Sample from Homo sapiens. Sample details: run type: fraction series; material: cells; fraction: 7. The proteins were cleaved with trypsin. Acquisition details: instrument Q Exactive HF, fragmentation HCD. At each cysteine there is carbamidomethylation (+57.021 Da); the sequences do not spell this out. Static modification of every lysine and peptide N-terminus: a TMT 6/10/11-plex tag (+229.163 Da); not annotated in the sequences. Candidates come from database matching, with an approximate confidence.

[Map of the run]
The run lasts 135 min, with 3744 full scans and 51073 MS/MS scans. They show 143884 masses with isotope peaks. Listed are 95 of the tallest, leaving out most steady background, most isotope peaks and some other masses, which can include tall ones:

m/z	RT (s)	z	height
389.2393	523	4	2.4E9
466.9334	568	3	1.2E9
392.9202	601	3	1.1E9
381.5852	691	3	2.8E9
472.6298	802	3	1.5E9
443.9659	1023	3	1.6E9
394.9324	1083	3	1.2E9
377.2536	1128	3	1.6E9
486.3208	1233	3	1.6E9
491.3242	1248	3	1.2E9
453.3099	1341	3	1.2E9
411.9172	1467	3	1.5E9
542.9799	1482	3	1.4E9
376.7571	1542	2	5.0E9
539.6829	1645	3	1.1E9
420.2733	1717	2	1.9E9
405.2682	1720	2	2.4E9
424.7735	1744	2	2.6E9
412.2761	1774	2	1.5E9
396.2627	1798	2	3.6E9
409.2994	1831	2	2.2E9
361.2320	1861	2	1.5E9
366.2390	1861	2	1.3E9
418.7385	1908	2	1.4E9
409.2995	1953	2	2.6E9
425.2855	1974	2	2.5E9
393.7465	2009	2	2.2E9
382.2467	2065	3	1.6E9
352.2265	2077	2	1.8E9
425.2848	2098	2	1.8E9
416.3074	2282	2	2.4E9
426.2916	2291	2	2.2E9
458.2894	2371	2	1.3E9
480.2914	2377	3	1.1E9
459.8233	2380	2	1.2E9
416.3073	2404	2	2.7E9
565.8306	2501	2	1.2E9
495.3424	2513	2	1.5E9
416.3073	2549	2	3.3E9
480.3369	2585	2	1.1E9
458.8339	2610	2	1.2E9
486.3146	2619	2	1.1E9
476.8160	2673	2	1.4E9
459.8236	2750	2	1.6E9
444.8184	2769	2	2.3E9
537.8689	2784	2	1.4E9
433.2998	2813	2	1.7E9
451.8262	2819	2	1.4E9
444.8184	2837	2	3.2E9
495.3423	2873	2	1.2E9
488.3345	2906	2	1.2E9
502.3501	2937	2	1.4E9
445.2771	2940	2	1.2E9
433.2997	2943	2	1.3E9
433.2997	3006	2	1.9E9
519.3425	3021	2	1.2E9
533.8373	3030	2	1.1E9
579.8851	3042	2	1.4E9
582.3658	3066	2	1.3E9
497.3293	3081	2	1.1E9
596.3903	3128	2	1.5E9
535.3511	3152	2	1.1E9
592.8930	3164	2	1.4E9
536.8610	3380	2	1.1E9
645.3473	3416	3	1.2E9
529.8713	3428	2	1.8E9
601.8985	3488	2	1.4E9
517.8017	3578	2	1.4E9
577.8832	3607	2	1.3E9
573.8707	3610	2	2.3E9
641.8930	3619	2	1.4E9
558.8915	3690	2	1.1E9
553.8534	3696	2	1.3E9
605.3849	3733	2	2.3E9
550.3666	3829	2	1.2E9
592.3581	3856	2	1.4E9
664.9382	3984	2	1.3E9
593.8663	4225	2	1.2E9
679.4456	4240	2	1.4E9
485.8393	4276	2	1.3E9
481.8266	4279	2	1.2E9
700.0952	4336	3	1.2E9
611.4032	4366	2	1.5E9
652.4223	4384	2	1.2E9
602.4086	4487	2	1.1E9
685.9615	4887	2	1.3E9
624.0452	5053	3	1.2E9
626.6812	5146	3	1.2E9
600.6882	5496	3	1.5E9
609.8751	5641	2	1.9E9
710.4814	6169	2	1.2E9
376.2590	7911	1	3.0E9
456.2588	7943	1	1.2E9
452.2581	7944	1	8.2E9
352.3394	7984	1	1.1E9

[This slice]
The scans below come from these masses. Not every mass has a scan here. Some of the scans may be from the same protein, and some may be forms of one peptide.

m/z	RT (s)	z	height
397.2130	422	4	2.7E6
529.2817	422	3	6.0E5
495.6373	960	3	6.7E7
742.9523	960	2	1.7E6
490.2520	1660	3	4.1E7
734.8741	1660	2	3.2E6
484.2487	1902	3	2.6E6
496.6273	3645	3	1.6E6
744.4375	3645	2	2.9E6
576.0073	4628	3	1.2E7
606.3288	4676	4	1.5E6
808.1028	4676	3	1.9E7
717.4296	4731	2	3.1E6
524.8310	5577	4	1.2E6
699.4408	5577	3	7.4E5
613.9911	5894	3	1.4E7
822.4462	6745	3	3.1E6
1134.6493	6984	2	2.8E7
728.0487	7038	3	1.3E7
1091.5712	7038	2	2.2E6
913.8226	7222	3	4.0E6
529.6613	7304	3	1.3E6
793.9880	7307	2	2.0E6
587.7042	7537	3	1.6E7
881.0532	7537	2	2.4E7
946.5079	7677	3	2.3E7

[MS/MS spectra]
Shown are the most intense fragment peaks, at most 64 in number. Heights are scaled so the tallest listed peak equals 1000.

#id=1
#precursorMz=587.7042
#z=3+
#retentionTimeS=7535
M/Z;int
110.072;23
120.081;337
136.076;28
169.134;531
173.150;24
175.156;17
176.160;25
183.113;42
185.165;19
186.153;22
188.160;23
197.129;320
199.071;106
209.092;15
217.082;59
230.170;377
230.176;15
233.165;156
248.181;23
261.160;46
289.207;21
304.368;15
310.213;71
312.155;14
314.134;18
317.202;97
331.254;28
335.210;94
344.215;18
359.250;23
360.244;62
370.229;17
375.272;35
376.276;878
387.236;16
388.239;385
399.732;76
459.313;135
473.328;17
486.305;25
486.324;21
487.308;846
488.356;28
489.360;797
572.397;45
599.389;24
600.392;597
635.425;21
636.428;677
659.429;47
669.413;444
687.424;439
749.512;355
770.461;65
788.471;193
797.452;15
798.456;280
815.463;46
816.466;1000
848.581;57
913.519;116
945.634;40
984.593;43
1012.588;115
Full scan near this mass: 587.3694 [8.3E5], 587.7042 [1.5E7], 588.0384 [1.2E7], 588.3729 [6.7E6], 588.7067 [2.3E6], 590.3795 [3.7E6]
Proposed peptide: SAVLSEPVLFLK, 99%
Protein: Oxaloacetate tautomerase FAHD1, mitochondrial (FAHD1, Q6P587)
Matched peaks: F immonium 120.08 | internal PV-CO 169.13 | internal PV 197.13 | internal SE-H2O 199.07 | internal SE 217.08 | cleaved tag 230.17 | internal LF-CO 233.17 | internal LF 261.16 | a1 289.21 | internal PVL 310.21 | internal SEP 314.13 | b1 317.20 | y1-NH3 359.25 | a2 360.24 | b2-H2O 370.23 | y1 376.28 | b2 388.24 | a3 459.31 | b3 487.31 | y2 489.36 | a4 572.40 | b4 600.39 | y3 636.43 | a5 659.43 | b5-H2O 669.41 | b5 687.42 | y4 749.51 | a6 788.47 | b6-H2O 798.46 | b6 816.47 | y5 848.58 | b7 913.52 | y6 945.63 | a8 984.59 | b8 1012.59

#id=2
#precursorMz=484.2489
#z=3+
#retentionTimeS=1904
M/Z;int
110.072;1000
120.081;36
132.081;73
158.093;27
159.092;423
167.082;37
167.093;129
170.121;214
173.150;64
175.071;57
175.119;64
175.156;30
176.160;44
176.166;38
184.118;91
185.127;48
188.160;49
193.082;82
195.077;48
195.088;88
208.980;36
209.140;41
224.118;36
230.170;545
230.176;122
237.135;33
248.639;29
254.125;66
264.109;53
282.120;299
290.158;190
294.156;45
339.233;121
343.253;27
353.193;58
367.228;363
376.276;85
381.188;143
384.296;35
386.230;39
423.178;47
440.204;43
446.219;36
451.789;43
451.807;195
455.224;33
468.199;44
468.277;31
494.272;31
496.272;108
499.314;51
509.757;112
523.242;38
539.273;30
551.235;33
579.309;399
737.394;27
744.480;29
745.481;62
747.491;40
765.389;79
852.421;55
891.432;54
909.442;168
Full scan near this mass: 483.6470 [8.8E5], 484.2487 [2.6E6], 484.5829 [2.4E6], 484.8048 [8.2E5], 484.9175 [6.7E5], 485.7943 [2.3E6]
Proposed peptide: HET[Dehydrated]WSGHVISS, 75%; HETWS[Dehydrated]GHVISS, 10%
These differ only in where the modification sits.
Protein: Calcium-regulated heat-stable protein 1 (CARHSP1, Q9Y2V2)
Matched peaks (first sequence): H immonium 110.07 | W immonium 159.09 | internal GH-CO 167.09 | y2-H2O 175.07 | b1++ 184.12 | y2 193.08 | internal GH 195.09 | internal HV-CO 209.14 | cleaved tag 230.17 | internal HV 237.14 | b2++ 248.64 | internal SGH-H2O 264.11 | internal SGH 282.12 | b3++ 290.16 | internal GHV 294.16 | a1 339.23 | b1 367.23 | internal SGHV 381.19 | b6-H2O++ 446.22 | b6++ 455.22 | internal WSGH 468.20 | a2 468.28 | b2 496.27 | b3 579.31 | a4 737.39 | b4 765.39 | b5 852.42 | b6-H2O 891.43 | b6 909.44

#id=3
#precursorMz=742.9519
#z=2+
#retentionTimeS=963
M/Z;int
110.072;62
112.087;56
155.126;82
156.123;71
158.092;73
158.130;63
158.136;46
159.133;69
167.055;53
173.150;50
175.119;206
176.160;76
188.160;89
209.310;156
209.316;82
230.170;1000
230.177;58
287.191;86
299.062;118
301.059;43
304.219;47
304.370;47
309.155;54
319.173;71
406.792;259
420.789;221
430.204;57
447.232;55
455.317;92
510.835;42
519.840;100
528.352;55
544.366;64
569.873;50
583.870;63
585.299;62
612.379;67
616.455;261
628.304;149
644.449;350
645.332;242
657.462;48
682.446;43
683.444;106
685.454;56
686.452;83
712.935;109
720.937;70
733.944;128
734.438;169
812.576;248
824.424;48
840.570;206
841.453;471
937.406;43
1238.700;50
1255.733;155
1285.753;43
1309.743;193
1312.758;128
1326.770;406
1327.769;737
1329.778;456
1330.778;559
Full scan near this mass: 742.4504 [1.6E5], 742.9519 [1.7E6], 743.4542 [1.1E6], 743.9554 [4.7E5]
Proposed peptide: GKPVPTQGSR, 99%
Protein: 2',3'-cyclic-nucleotide 3'-phosphodiesterase (CNP, P09543)
Matched peaks: R-NH3 immonium 112.09 | y1-NH3 158.09 | y1 175.12 | cleaved tag 230.17 | b1 287.19 | y3 319.17 | y4-NH3 430.20 | y4 447.23 | b6-H2O++ 510.84 | b6++ 519.84 | b7++ 583.87 | b8++ 612.38 | a2 616.46 | y6-NH3 628.30 | b2 644.45 | y6 645.33 | parent-H2O++ 733.94 | parent-NH3++ 734.44 | a4 812.58 | y8-NH3 824.42 | b4 840.57 | y8 841.45

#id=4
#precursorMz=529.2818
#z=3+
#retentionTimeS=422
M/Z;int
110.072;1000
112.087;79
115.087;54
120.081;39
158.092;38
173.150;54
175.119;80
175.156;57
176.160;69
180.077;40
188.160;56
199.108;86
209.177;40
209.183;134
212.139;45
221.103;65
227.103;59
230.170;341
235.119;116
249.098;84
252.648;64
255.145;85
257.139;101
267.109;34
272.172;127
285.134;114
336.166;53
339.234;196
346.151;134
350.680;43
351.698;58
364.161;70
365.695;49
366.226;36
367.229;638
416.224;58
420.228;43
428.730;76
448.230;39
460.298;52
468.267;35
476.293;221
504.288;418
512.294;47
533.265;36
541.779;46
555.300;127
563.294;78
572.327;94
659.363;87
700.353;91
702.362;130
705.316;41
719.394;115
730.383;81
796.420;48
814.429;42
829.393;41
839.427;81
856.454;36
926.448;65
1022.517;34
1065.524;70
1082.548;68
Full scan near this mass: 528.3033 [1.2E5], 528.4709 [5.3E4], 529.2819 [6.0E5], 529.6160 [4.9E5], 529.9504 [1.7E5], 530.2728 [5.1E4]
Proposed peptide: HHPEHFSGRPR, 99%
Protein: Fibronectin (FN1, P02751)
Matched peaks: H immonium 110.07 | R-NH3 immonium 112.09 | F immonium 120.08 | y1-NH3 158.09 | y1 175.12 | internal PE-CO 199.11 | internal PE 227.10 | cleaved tag 230.17 | internal HP 235.12 | internal EH-H2O 249.10 | b2++ 252.65 | y2-NH3 255.15 | internal HF-CO 257.14 | internal EH 267.11 | y2 272.17 | internal HF 285.13 | a1 339.23 | internal HPE-H2O 346.15 | internal HPE 364.16 | b4++ 365.70 | b1 367.23 | y7++ 428.73 | internal FSGR 448.23 | y4-NH3 468.27 | a2 476.29 | b2 504.29 | y9-NH3++ 533.27 | y9++ 541.78 | y5-NH3 555.30 | y5 572.33 | y6-NH3 702.36 | y6 719.39 | b4 730.38 | y7-NH3 839.43 | y7 856.45 | y9-NH3 1065.52 | y9 1082.55

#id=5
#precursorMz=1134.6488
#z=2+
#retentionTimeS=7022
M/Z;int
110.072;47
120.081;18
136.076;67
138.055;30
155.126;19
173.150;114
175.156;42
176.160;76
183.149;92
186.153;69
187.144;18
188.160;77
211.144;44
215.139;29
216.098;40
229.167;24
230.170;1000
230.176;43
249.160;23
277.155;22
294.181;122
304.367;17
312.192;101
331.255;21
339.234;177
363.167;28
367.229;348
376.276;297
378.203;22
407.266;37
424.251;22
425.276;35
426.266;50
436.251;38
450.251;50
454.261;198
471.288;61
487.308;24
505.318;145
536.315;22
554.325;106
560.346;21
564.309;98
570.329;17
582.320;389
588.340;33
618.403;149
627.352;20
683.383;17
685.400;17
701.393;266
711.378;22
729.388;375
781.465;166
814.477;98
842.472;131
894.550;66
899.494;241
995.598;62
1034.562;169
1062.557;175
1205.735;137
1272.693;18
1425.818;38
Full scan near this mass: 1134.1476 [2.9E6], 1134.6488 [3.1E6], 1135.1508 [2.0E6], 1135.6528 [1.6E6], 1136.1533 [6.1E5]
Proposed peptide: no confident match
A peptide near this m/z would explain some peaks: HSQFIGYPITLYLEK/2 at m/z 1134.15, with y1 376.28 | b2 454.26 | y2 505.32 | b3 582.32 | y3 618.40 | b4 729.39 | y4 781.47 | b5 842.47 | y5 894.55 | b6 899.49 | y6 995.60 | b7 1062.56 | y8 1205.74 | b9 1272.69 | y10 1425.82

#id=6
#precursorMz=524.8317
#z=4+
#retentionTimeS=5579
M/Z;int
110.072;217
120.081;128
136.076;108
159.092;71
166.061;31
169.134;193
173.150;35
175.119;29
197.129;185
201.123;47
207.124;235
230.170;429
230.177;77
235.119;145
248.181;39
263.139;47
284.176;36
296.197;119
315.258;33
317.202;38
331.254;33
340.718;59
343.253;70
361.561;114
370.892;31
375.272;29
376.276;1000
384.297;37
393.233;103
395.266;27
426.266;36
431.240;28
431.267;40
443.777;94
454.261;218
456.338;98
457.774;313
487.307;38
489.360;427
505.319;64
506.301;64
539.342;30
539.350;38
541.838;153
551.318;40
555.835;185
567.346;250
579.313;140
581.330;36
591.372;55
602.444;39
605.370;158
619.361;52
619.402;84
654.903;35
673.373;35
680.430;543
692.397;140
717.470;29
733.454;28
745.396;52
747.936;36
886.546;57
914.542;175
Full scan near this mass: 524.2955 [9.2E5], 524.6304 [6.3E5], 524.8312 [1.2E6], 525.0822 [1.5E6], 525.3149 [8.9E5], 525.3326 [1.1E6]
Proposed peptide: SHILPHPVVVADLLK, 99%
Protein: Nucleolar pre-ribosomal-associated protein 1 (URB1, O60287)
Matched peaks: H immonium 110.07 | internal PV-CO 169.13 | internal PV 197.13 | internal PH-CO 207.12 | cleaved tag 230.17 | internal PH 235.12 | b3++ 284.18 | internal PVV 296.20 | b1 317.20 | b4++ 340.72 | b8+++ 370.89 | y1 376.28 | internal PVVV 395.27 | a2 426.27 | internal PHPV 431.24 | b2 454.26 | b6++ 457.77 | y2 489.36 | b7++ 506.30 | a3 539.35 | b8++ 555.84 | b3 567.35 | internal PVVVAD 581.33 | y3 602.44 | b9++ 605.37 | b10++ 654.90 | b4 680.43 | y4 717.47 | b12++ 747.94 | a6 886.55 | b6 914.54

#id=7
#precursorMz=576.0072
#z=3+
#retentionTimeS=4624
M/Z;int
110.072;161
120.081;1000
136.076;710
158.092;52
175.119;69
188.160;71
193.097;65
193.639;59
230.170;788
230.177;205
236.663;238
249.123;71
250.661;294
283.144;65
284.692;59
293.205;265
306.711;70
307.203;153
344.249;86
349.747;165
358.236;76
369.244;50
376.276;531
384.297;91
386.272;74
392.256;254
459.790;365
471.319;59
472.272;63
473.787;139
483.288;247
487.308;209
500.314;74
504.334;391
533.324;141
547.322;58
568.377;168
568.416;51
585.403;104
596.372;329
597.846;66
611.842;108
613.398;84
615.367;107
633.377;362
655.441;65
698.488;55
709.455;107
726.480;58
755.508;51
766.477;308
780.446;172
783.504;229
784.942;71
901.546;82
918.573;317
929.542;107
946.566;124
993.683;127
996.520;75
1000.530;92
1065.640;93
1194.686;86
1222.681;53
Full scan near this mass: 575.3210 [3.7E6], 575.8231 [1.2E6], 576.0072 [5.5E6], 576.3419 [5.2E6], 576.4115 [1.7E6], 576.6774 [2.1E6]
Proposed peptide: RNIIGYFEQK, 99%
Protein: Endoplasmic reticulum resident protein 44 (ERP44, Q9BS26)
Matched peaks: F immonium 120.08 | Y immonium 136.08 | b1++ 193.64 | cleaved tag 230.17 | b2++ 250.66 | b3++ 307.20 | y1 376.28 | b1 386.27 | b5++ 392.26 | b6++ 473.79 | b2-NH3 483.29 | y2-NH3 487.31 | b2 500.31 | y2 504.33 | b7++ 547.32 | a3 585.40 | b3-NH3 596.37 | b8++ 611.84 | b3 613.40 | y3-H2O 615.37 | y3 633.38 | a4 698.49 | b4-NH3 709.46 | b4 726.48 | a5 755.51 | b5-NH3 766.48 | y4 780.45 | b5 783.50 | a6 918.57 | b6-NH3 929.54 | b6 946.57 | y6 1000.53 | a8 1194.69 | b8 1222.68

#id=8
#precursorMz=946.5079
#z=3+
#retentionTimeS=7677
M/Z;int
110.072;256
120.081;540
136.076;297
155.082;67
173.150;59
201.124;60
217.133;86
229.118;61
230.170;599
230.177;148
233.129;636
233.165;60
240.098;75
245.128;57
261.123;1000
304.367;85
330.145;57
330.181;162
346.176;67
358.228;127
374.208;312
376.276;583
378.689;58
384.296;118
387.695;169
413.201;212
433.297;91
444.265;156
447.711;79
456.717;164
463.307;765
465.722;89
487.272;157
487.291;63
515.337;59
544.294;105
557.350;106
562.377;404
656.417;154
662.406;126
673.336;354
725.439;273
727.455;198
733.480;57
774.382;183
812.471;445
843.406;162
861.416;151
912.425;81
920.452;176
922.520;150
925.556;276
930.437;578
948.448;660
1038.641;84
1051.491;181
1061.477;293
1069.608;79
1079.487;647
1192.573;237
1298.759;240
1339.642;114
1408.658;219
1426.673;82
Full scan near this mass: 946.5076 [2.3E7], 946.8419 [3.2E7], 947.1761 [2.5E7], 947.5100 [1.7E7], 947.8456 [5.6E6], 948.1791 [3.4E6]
Proposed peptide: QEGETSSMIFSIPYIISYVSK, 99%
Protein: Oxaloacetate tautomerase FAHD1, mitochondrial (FAHD1, Q6P587)
Matched peaks: F immonium 120.08 | Y immonium 136.08 | internal SI 201.12 | cleaved tag 230.17 | internal PY-CO 233.13 | internal PY 261.12 | b1 358.23 | internal IPY 374.21 | y1 376.28 | y2 463.31 | b2 487.27 | internal IPYI 487.29 | b3 544.29 | y3 562.38 | b4 673.34 | y4 725.44 | b5 774.38 | y5 812.47 | b6-H2O 843.41 | b6 861.42 | a7 920.45 | y6 925.56 | b7-H2O 930.44 | b7 948.45 | y7 1038.64 | a8 1051.49 | b8-H2O 1061.48 | b8 1079.49 | b9 1192.57 | y9 1298.76 | b10 1339.64 | b11-H2O 1408.66 | b11 1426.67
Further peaks fit a co-eluting peptide: VDIVAINDPFIDLNYM[Oxidation]VYMFQYDSTHGK/4 at m/z 946.48, with y2 433.30 | b2 444.27 | b3 557.35 | b4 656.42 | b5 727.46 | b8 1069.61

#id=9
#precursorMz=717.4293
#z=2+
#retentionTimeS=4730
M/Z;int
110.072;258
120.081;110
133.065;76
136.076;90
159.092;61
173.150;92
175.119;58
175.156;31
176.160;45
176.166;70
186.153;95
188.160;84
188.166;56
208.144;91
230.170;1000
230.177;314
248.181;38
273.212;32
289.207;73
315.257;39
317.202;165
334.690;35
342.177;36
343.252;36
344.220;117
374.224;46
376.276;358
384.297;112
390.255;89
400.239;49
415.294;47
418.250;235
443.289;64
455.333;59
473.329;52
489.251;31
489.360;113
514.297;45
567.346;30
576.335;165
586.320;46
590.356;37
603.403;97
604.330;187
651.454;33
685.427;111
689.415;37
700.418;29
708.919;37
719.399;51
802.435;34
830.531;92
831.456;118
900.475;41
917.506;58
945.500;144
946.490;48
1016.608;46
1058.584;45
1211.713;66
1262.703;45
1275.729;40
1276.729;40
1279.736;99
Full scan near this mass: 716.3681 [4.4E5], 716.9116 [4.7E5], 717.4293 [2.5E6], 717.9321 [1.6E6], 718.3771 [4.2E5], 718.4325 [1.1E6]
Proposed peptide: STWLNNIK, 99%
Protein: Nucleolar pre-ribosomal-associated protein 1 (URB1, O60287)
Matched peaks: W immonium 159.09 | cleaved tag 230.17 | a1 289.21 | b1 317.20 | internal LNN 342.18 | y1 376.28 | a2 390.26 | b2-H2O 400.24 | b2 418.25 | y2 489.36 | a3 576.34 | b3-H2O 586.32 | y3 603.40 | b3 604.33 | y4-NH3 700.42 | parent-NH3++ 708.92 | y5 830.53 | b5 831.46 | a6 917.51 | b6 945.50 | y6 1016.61 | b7 1058.58

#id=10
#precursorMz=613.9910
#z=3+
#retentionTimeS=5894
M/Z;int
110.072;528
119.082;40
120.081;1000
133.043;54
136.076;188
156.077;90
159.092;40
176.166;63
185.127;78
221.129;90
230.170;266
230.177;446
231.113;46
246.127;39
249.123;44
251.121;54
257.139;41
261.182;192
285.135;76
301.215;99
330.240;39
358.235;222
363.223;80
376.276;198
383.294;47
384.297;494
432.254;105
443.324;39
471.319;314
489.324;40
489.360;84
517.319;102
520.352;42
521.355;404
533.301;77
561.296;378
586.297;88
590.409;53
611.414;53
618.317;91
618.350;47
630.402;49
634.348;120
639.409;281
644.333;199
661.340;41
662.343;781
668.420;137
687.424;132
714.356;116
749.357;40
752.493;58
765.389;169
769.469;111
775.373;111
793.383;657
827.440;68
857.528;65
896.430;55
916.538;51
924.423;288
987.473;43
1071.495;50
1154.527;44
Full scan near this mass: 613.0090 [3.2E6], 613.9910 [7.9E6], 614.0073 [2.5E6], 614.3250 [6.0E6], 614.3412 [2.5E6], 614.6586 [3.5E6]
Proposed peptide: none found

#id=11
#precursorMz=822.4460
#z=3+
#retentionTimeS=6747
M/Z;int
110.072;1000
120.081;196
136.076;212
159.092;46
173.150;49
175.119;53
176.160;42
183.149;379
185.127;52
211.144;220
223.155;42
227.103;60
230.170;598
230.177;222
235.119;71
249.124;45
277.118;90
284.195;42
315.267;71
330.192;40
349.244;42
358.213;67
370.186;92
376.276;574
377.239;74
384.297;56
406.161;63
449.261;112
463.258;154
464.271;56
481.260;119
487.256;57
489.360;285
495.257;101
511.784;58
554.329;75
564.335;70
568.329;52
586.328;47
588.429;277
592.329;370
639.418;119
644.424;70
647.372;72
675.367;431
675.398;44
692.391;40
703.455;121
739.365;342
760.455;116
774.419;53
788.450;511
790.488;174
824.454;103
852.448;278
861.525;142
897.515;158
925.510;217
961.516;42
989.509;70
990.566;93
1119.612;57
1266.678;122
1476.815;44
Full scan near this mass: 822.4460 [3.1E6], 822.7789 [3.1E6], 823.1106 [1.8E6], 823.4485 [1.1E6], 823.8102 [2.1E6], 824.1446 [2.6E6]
Proposed peptide: FSQM[Oxidation]LHPIFEEASDVIK, 99%
Protein: Endoplasmic reticulum resident protein 44 (ERP44, Q9BS26)
Matched peaks: H immonium 110.07 | F immonium 120.08 | internal PI-CO 183.15 | internal PI 211.14 | cleaved tag 230.17 | internal HP 235.12 | internal FE-CO 249.12 | internal FE 277.12 | a1 349.24 | internal PIF 358.21 | y1 376.28 | b1 377.24 | internal FEE 406.16 | b2 464.27 | internal PIFE 487.26 | y2 489.36 | b6++ 495.26 | a3 564.34 | y3 588.43 | b3 592.33 | b4-CH4SO 675.37 | y4 703.46 | b4 739.37 | b5-CH4SO 788.45 | y5 790.49 | a5 824.45 | b5 852.45 | y6 861.53 | b6-CH4SO 925.51 | a6 961.52 | b6 989.51 | y7 990.57 | y8 1119.61 | y9 1266.68 | y11 1476.82

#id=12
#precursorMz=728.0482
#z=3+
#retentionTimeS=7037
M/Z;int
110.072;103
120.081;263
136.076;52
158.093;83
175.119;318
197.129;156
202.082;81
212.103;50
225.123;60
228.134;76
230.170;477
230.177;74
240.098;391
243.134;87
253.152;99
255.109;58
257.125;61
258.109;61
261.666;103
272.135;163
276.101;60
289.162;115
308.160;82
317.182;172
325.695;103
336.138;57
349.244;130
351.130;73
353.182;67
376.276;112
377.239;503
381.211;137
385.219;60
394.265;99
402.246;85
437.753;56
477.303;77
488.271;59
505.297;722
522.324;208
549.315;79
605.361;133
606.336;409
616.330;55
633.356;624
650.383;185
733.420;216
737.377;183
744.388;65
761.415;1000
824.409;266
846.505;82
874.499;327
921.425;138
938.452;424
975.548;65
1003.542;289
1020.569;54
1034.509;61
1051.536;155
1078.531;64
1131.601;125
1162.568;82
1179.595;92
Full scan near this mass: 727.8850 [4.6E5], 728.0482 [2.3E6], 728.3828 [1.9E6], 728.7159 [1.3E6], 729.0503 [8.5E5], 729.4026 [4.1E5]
Proposed peptide: FQQQLEQLNSMGFINR, 90%; FQQQLEQLNAM[Oxidation]GFLNR, 5%
Another sequence also explains some of the peaks.
Protein: Ubiquilin-4 (UBQLN4, Q9NRR5)
Matched peaks (first sequence): F immonium 120.08 | y1-NH3 158.09 | y1 175.12 | internal NS 202.08 | internal LE-H2O 225.12 | internal LN 228.13 | cleaved tag 230.17 | internal EQ-H2O 240.10 | internal LE 243.13 | internal QQ 257.13 | internal EQ 258.11 | y2-NH3 272.14 | internal SMG 276.10 | y2 289.16 | internal MGF 336.14 | a1 349.24 | b1 377.24 | y3-NH3 385.22 | y3 402.25 | a2 477.30 | b2-NH3 488.27 | b2 505.30 | y4 549.32 | a3 605.36 | y5 606.34 | b3-NH3 616.33 | b3 633.36 | a4 733.42 | y6 737.38 | b4-NH3 744.39 | b4 761.42 | y7 824.41 | a5 846.51 | b5 874.50 | y8-NH3 921.43 | y8 938.45 | a6 975.55 | b6 1003.54 | y9-NH3 1034.51 | y9 1051.54 | b7 1131.60 | y10-NH3 1162.57 | y10 1179.60

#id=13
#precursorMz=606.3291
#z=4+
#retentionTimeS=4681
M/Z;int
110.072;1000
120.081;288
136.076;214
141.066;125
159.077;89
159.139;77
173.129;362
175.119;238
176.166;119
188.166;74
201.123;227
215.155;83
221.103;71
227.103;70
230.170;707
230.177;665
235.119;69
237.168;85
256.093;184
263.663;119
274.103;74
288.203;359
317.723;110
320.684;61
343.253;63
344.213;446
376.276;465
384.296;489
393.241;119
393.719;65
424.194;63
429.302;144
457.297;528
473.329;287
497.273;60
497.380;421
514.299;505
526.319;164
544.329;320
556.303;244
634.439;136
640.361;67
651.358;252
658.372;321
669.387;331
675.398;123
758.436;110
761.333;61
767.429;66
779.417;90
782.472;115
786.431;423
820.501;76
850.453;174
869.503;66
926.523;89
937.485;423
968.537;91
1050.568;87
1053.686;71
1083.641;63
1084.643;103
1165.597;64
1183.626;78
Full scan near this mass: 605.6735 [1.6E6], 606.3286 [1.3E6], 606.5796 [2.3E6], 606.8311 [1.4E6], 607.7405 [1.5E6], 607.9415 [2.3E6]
Proposed peptide: NISNQLSIGTDISAQHPELR, 99%
Protein: Secernin-2 (SCRN2, Q96FV2)
Matched peaks: H immonium 110.07 | internal GT-H2O 141.07 | internal GT 159.08 | internal IS-CO 173.13 | y1 175.12 | internal IS 201.12 | internal PE 227.10 | cleaved tag 230.17 | internal HP 235.12 | internal GTD-H2O 256.09 | internal GTD 274.10 | y2 288.20 | b1 344.21 | internal SAQH 424.19 | a2 429.30 | b2 457.30 | y4-NH3 497.27 | y4 514.30 | b3-H2O 526.32 | b3 544.33 | b4-H2O 640.36 | y5 651.36 | b4 658.37 | a5 758.44 | y6 779.42 | b5 786.43 | y7 850.45 | y8 937.49 | b7-H2O 968.54 | y9 1050.57 | y10 1165.60

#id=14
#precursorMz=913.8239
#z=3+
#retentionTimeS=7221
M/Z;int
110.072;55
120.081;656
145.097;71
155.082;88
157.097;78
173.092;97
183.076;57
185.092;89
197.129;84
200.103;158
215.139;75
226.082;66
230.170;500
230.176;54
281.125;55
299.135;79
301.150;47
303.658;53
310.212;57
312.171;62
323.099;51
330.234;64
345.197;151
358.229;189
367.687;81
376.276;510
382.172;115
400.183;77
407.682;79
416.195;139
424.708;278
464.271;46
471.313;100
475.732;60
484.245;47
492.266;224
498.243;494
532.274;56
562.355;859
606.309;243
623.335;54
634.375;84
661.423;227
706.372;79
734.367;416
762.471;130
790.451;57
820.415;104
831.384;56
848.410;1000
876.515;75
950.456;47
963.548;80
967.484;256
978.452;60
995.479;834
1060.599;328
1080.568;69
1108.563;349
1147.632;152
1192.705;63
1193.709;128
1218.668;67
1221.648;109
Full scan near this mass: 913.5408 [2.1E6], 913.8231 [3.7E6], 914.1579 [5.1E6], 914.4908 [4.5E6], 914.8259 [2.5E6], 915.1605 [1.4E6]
Proposed peptide: DFNQNFILTAQASPSNTVWK, 99%
Protein: NTF2-related export protein 1 (NXT1, Q9UKK6)
Matched peaks: F immonium 120.08 | internal TA-CO 145.10 | internal TA-H2O 155.08 | internal SP-CO 157.10 | internal TA 173.09 | internal SP 185.09 | internal LT-H2O 197.13 | internal AQ 200.10 | internal LT 215.14 | cleaved tag 230.17 | internal PSN-H2O 281.13 | internal PSN 299.14 | internal TAQ 301.15 | b1 345.20 | y1 376.28 | internal PSNT 400.18 | a2 464.27 | b2 492.27 | y2 562.36 | b3 606.31 | y3 661.42 | a4 706.37 | b4 734.37 | y4 762.47 | a5 820.42 | b5-NH3 831.38 | b5 848.41 | y5 876.52 | y6 963.55 | a6 967.48 | b6-NH3 978.45 | b6 995.48 | y7 1060.60 | a7 1080.57 | b7 1108.56 | y8 1147.63 | y9 1218.67 | b8 1221.65

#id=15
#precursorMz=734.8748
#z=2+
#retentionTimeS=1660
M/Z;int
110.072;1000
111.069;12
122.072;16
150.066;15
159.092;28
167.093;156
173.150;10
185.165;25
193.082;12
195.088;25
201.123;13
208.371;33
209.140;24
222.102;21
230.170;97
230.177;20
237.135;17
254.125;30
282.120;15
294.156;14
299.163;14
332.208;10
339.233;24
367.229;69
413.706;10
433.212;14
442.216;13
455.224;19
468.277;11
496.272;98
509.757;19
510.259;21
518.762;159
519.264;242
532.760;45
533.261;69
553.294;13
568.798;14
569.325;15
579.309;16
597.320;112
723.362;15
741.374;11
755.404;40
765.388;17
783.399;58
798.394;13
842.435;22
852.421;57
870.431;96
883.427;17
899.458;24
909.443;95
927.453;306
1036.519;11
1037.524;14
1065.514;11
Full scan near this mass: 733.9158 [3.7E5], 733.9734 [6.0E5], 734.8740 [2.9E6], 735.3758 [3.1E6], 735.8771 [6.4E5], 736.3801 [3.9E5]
Proposed peptide: HETWSGHVISS, 99%
Protein: Calcium-regulated heat-stable protein 1 (CARHSP1, Q9Y2V2)
Matched peaks: H immonium 110.07 | W immonium 159.09 | internal GH-CO 167.09 | y2 193.08 | internal GH 195.09 | internal IS 201.12 | internal HV-CO 209.14 | cleaved tag 230.17 | internal HV 237.14 | internal SGH 282.12 | internal GHV 294.16 | a1 339.23 | b1 367.23 | b6-H2O++ 455.22 | a2 468.28 | b2 496.27 | b7++ 532.76 | a3 569.33 | b3-H2O 579.31 | b3 597.32 | a4 755.40 | b4-H2O 765.39 | b4 783.40 | a5 842.44 | b5-H2O 852.42 | b5 870.43 | a6 899.46 | b6-H2O 909.44 | b6 927.45

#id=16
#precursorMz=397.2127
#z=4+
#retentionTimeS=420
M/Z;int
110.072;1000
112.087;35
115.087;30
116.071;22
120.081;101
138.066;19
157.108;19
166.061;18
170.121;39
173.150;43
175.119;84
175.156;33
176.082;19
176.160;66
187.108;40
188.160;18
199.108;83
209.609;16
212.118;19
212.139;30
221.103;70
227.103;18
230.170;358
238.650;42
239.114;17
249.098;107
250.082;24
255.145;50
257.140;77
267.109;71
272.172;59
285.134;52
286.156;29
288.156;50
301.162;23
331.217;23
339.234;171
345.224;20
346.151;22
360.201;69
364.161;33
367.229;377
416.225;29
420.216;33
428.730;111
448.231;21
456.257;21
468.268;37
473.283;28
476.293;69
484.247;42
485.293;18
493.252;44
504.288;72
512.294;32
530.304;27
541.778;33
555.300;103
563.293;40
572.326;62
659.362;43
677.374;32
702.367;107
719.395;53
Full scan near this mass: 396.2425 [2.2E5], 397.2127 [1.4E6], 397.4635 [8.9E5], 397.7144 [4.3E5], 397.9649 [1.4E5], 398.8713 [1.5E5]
Same neutral mass as scan 4, in a different charge state and at about the same time. The peaks in common include that scan's b1, b2, y1, y2, y5, y6, y7++ and y9++.
Proposed peptide: HHPEHFSGRPR, 99%
Protein: Fibronectin (FN1, P02751)
Matched peaks: H immonium 110.07 | R-NH3 immonium 112.09 | F immonium 120.08 | y1-H2O 157.11 | y1 175.12 | internal PE-CO 199.11 | internal PE 227.10 | cleaved tag 230.17 | internal EH-CO 239.11 | internal EH-H2O 249.10 | y2-NH3 255.15 | internal HF-CO 257.14 | internal EH 267.11 | y2 272.17 | internal HF 285.13 | y7+++ 286.16 | internal SGR 301.16 | a1 339.23 | internal HPE-H2O 346.15 | y6++ 360.20 | internal HPE 364.16 | b1 367.23 | y7-NH3++ 420.22 | y7++ 428.73 | internal FSGR 448.23 | y4-NH3 468.27 | a2 476.29 | y8-H2O++ 484.25 | y4 485.29 | y8++ 493.25 | b2 504.29 | y9++ 541.78 | y5-NH3 555.30 | y5 572.33 | y6-NH3 702.37 | y6 719.40

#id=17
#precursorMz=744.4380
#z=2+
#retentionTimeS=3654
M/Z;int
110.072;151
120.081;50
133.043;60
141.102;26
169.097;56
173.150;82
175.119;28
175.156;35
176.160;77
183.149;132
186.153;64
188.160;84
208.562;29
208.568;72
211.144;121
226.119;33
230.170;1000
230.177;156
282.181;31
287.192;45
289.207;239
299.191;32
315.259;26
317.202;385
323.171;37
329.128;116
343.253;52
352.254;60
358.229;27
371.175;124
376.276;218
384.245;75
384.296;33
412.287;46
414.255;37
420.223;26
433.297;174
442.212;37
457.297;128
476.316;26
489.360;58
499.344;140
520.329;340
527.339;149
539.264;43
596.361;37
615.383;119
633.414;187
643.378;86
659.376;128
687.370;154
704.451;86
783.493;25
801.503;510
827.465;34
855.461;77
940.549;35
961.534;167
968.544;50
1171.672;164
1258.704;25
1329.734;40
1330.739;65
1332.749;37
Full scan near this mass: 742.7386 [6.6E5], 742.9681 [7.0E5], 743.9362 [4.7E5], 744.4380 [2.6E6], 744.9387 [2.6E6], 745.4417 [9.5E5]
Proposed peptide: SPICPALSGK, 99%
Protein: Isoform 2 of NAD-dependent protein deacylase sirtuin-5, mitochondrial (SIRT5, Q9NXA8-2) (or a close relative)
Matched peaks: C(cam) immonium 133.04 | internal PA-CO 141.10 | internal PA 169.10 | internal PI-CO 183.15 | internal PI 211.14 | cleaved tag 230.17 | internal PAL 282.18 | a1 289.21 | b1 317.20 | internal CPA 329.13 | internal PIC 371.18 | y1 376.28 | b2 414.26 | y2 433.30 | internal ICPA 442.21 | a3 499.34 | y3 520.33 | b3 527.34 | internal PICPA 539.26 | y4 633.41 | a4 659.38 | b4 687.37 | y5 704.45 | y6-H2O 783.49 | y6 801.50 | a6 827.47 | b6 855.46 | a7 940.55 | y7 961.53 | b7 968.54 | y9 1171.67

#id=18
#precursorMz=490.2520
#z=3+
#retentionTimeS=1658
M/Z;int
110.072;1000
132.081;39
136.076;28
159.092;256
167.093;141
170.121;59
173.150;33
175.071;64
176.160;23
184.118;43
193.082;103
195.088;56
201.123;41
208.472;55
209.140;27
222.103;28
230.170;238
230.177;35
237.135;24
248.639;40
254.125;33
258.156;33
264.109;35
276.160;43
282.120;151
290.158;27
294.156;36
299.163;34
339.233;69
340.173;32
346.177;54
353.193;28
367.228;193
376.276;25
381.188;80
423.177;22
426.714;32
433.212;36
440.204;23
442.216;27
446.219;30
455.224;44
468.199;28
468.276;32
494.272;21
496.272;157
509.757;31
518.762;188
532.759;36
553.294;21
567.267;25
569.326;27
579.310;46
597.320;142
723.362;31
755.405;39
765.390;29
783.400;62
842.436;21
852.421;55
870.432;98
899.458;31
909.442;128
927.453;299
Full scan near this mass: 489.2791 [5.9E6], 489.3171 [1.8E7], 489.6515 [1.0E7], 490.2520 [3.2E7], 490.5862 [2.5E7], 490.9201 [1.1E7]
The same neutral mass as scan 15, at another charge and at about the same time. Shared peaks include scan 15's b1, b2, b3, b4, b5, b6, b7++ and y2.
Proposed peptide: HETWSGHVISS, 99%
Protein: Calcium-regulated heat-stable protein 1 (CARHSP1, Q9Y2V2)
Matched peaks: H immonium 110.07 | W immonium 159.09 | internal GH-CO 167.09 | y2-H2O 175.07 | b1++ 184.12 | y2 193.08 | internal GH 195.09 | internal IS 201.12 | internal HV-CO 209.14 | cleaved tag 230.17 | internal HV 237.14 | b2++ 248.64 | internal SGH-H2O 264.11 | internal SGH 282.12 | b3-H2O++ 290.16 | internal GHV 294.16 | b3++ 299.16 | a1 339.23 | b1 367.23 | internal SGHV 381.19 | b5-H2O++ 426.71 | b6-H2O++ 455.22 | internal WSGH 468.20 | a2 468.28 | b2 496.27 | b7++ 532.76 | a3 569.33 | b3-H2O 579.31 | b3 597.32 | a4 755.41 | b4-H2O 765.39 | b4 783.40 | a5 842.44 | b5-H2O 852.42 | b5 870.43 | a6 899.46 | b6-H2O 909.44 | b6 927.45

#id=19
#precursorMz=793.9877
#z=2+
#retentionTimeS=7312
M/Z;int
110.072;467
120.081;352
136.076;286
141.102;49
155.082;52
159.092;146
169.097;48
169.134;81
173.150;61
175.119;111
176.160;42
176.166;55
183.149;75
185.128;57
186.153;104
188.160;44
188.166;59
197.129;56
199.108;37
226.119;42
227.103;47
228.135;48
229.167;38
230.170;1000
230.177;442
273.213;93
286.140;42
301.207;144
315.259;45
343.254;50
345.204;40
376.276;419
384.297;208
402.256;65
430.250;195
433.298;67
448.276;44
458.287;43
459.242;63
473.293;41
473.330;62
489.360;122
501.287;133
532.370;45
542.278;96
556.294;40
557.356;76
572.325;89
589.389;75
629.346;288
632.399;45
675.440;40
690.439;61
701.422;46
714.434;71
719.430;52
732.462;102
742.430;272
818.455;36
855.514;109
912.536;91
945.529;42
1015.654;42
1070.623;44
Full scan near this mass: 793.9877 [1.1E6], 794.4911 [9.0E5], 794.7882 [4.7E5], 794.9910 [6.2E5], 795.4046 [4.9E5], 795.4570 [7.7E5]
Proposed peptide: AEAAGLIGWLK, 99%
Protein: Nucleolar pre-ribosomal-associated protein 1 (URB1, O60287)
Matched peaks: W immonium 159.09 | cleaved tag 230.17 | a1 273.21 | b1 301.21 | y1 376.28 | a2 402.26 | b2 430.25 | a3 473.29 | y2 489.36 | b3 501.29 | b4 572.33 | b5 629.35 | y3 675.44 | a6 714.43 | y4 732.46 | b6 742.43 | b7 855.51 | b8 912.54 | y7 1015.65

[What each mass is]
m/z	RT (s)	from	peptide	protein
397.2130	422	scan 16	HHPEHFSGRPR	FN1
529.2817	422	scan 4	HHPEHFSGRPR	FN1
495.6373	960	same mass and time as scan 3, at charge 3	GKPVPTQGSR	CNP
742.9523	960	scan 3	GKPVPTQGSR	CNP
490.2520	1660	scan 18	HETWSGHVISS	CARHSP1
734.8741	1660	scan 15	HETWSGHVISS	CARHSP1
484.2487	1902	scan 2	HET[Dehydrated]WSGHVISS (site uncertain)	CARHSP1
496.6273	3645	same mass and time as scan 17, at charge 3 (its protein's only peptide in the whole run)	SPICPALSGK	SIRT5 (or a close relative) (rests on one peptide)
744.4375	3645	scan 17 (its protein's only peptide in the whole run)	SPICPALSGK	SIRT5 (or a close relative) (rests on one peptide)
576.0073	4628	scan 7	RNIIGYFEQK	ERP44
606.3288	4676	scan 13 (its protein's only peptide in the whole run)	NISNQLSIGTDISAQHPELR	SCRN2 (rests on one peptide)
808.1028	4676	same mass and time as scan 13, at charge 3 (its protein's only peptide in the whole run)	NISNQLSIGTDISAQHPELR	SCRN2 (rests on one peptide)
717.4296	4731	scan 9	STWLNNIK	URB1
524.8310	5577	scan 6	SHILPHPVVVADLLK	URB1
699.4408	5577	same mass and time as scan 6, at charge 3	SHILPHPVVVADLLK	URB1
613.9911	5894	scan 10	unassigned	-
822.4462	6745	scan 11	FSQM[Oxidation]LHPIFEEASDVIK	ERP44
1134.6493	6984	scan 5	unassigned	-
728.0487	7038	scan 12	FQQQLEQLNSMGFINR	UBQLN4
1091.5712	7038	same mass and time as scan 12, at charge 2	FQQQLEQLNSMGFINR	UBQLN4
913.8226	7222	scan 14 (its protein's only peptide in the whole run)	DFNQNFILTAQASPSNTVWK	NXT1 (rests on one peptide)
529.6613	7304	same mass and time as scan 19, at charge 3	AEAAGLIGWLK	URB1
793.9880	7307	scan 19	AEAAGLIGWLK	URB1
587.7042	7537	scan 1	SAVLSEPVLFLK	FAHD1
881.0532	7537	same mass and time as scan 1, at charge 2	SAVLSEPVLFLK	FAHD1
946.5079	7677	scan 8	QEGETSSMIFSIPYIISYVSK	FAHD1

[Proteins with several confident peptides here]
- Scans 1 and 8: 2 peptides of Oxaloacetate tautomerase FAHD1, mitochondrial (FAHD1, Q6P587). These scans cover residues 33-44 and 155-175 of its 221 residues.
- Scans 6, 9 and 19: 3 peptides of Nucleolar pre-ribosomal-associated protein 1 (URB1, O60287). These scans cover residues 388-395 and 2116-2141 of its 2271 residues.
- Scans 7 and 11: 2 peptides of Endoplasmic reticulum resident protein 44 (ERP44, Q9BS26). These scans cover residues 60-76 and 161-170 of its 406 residues.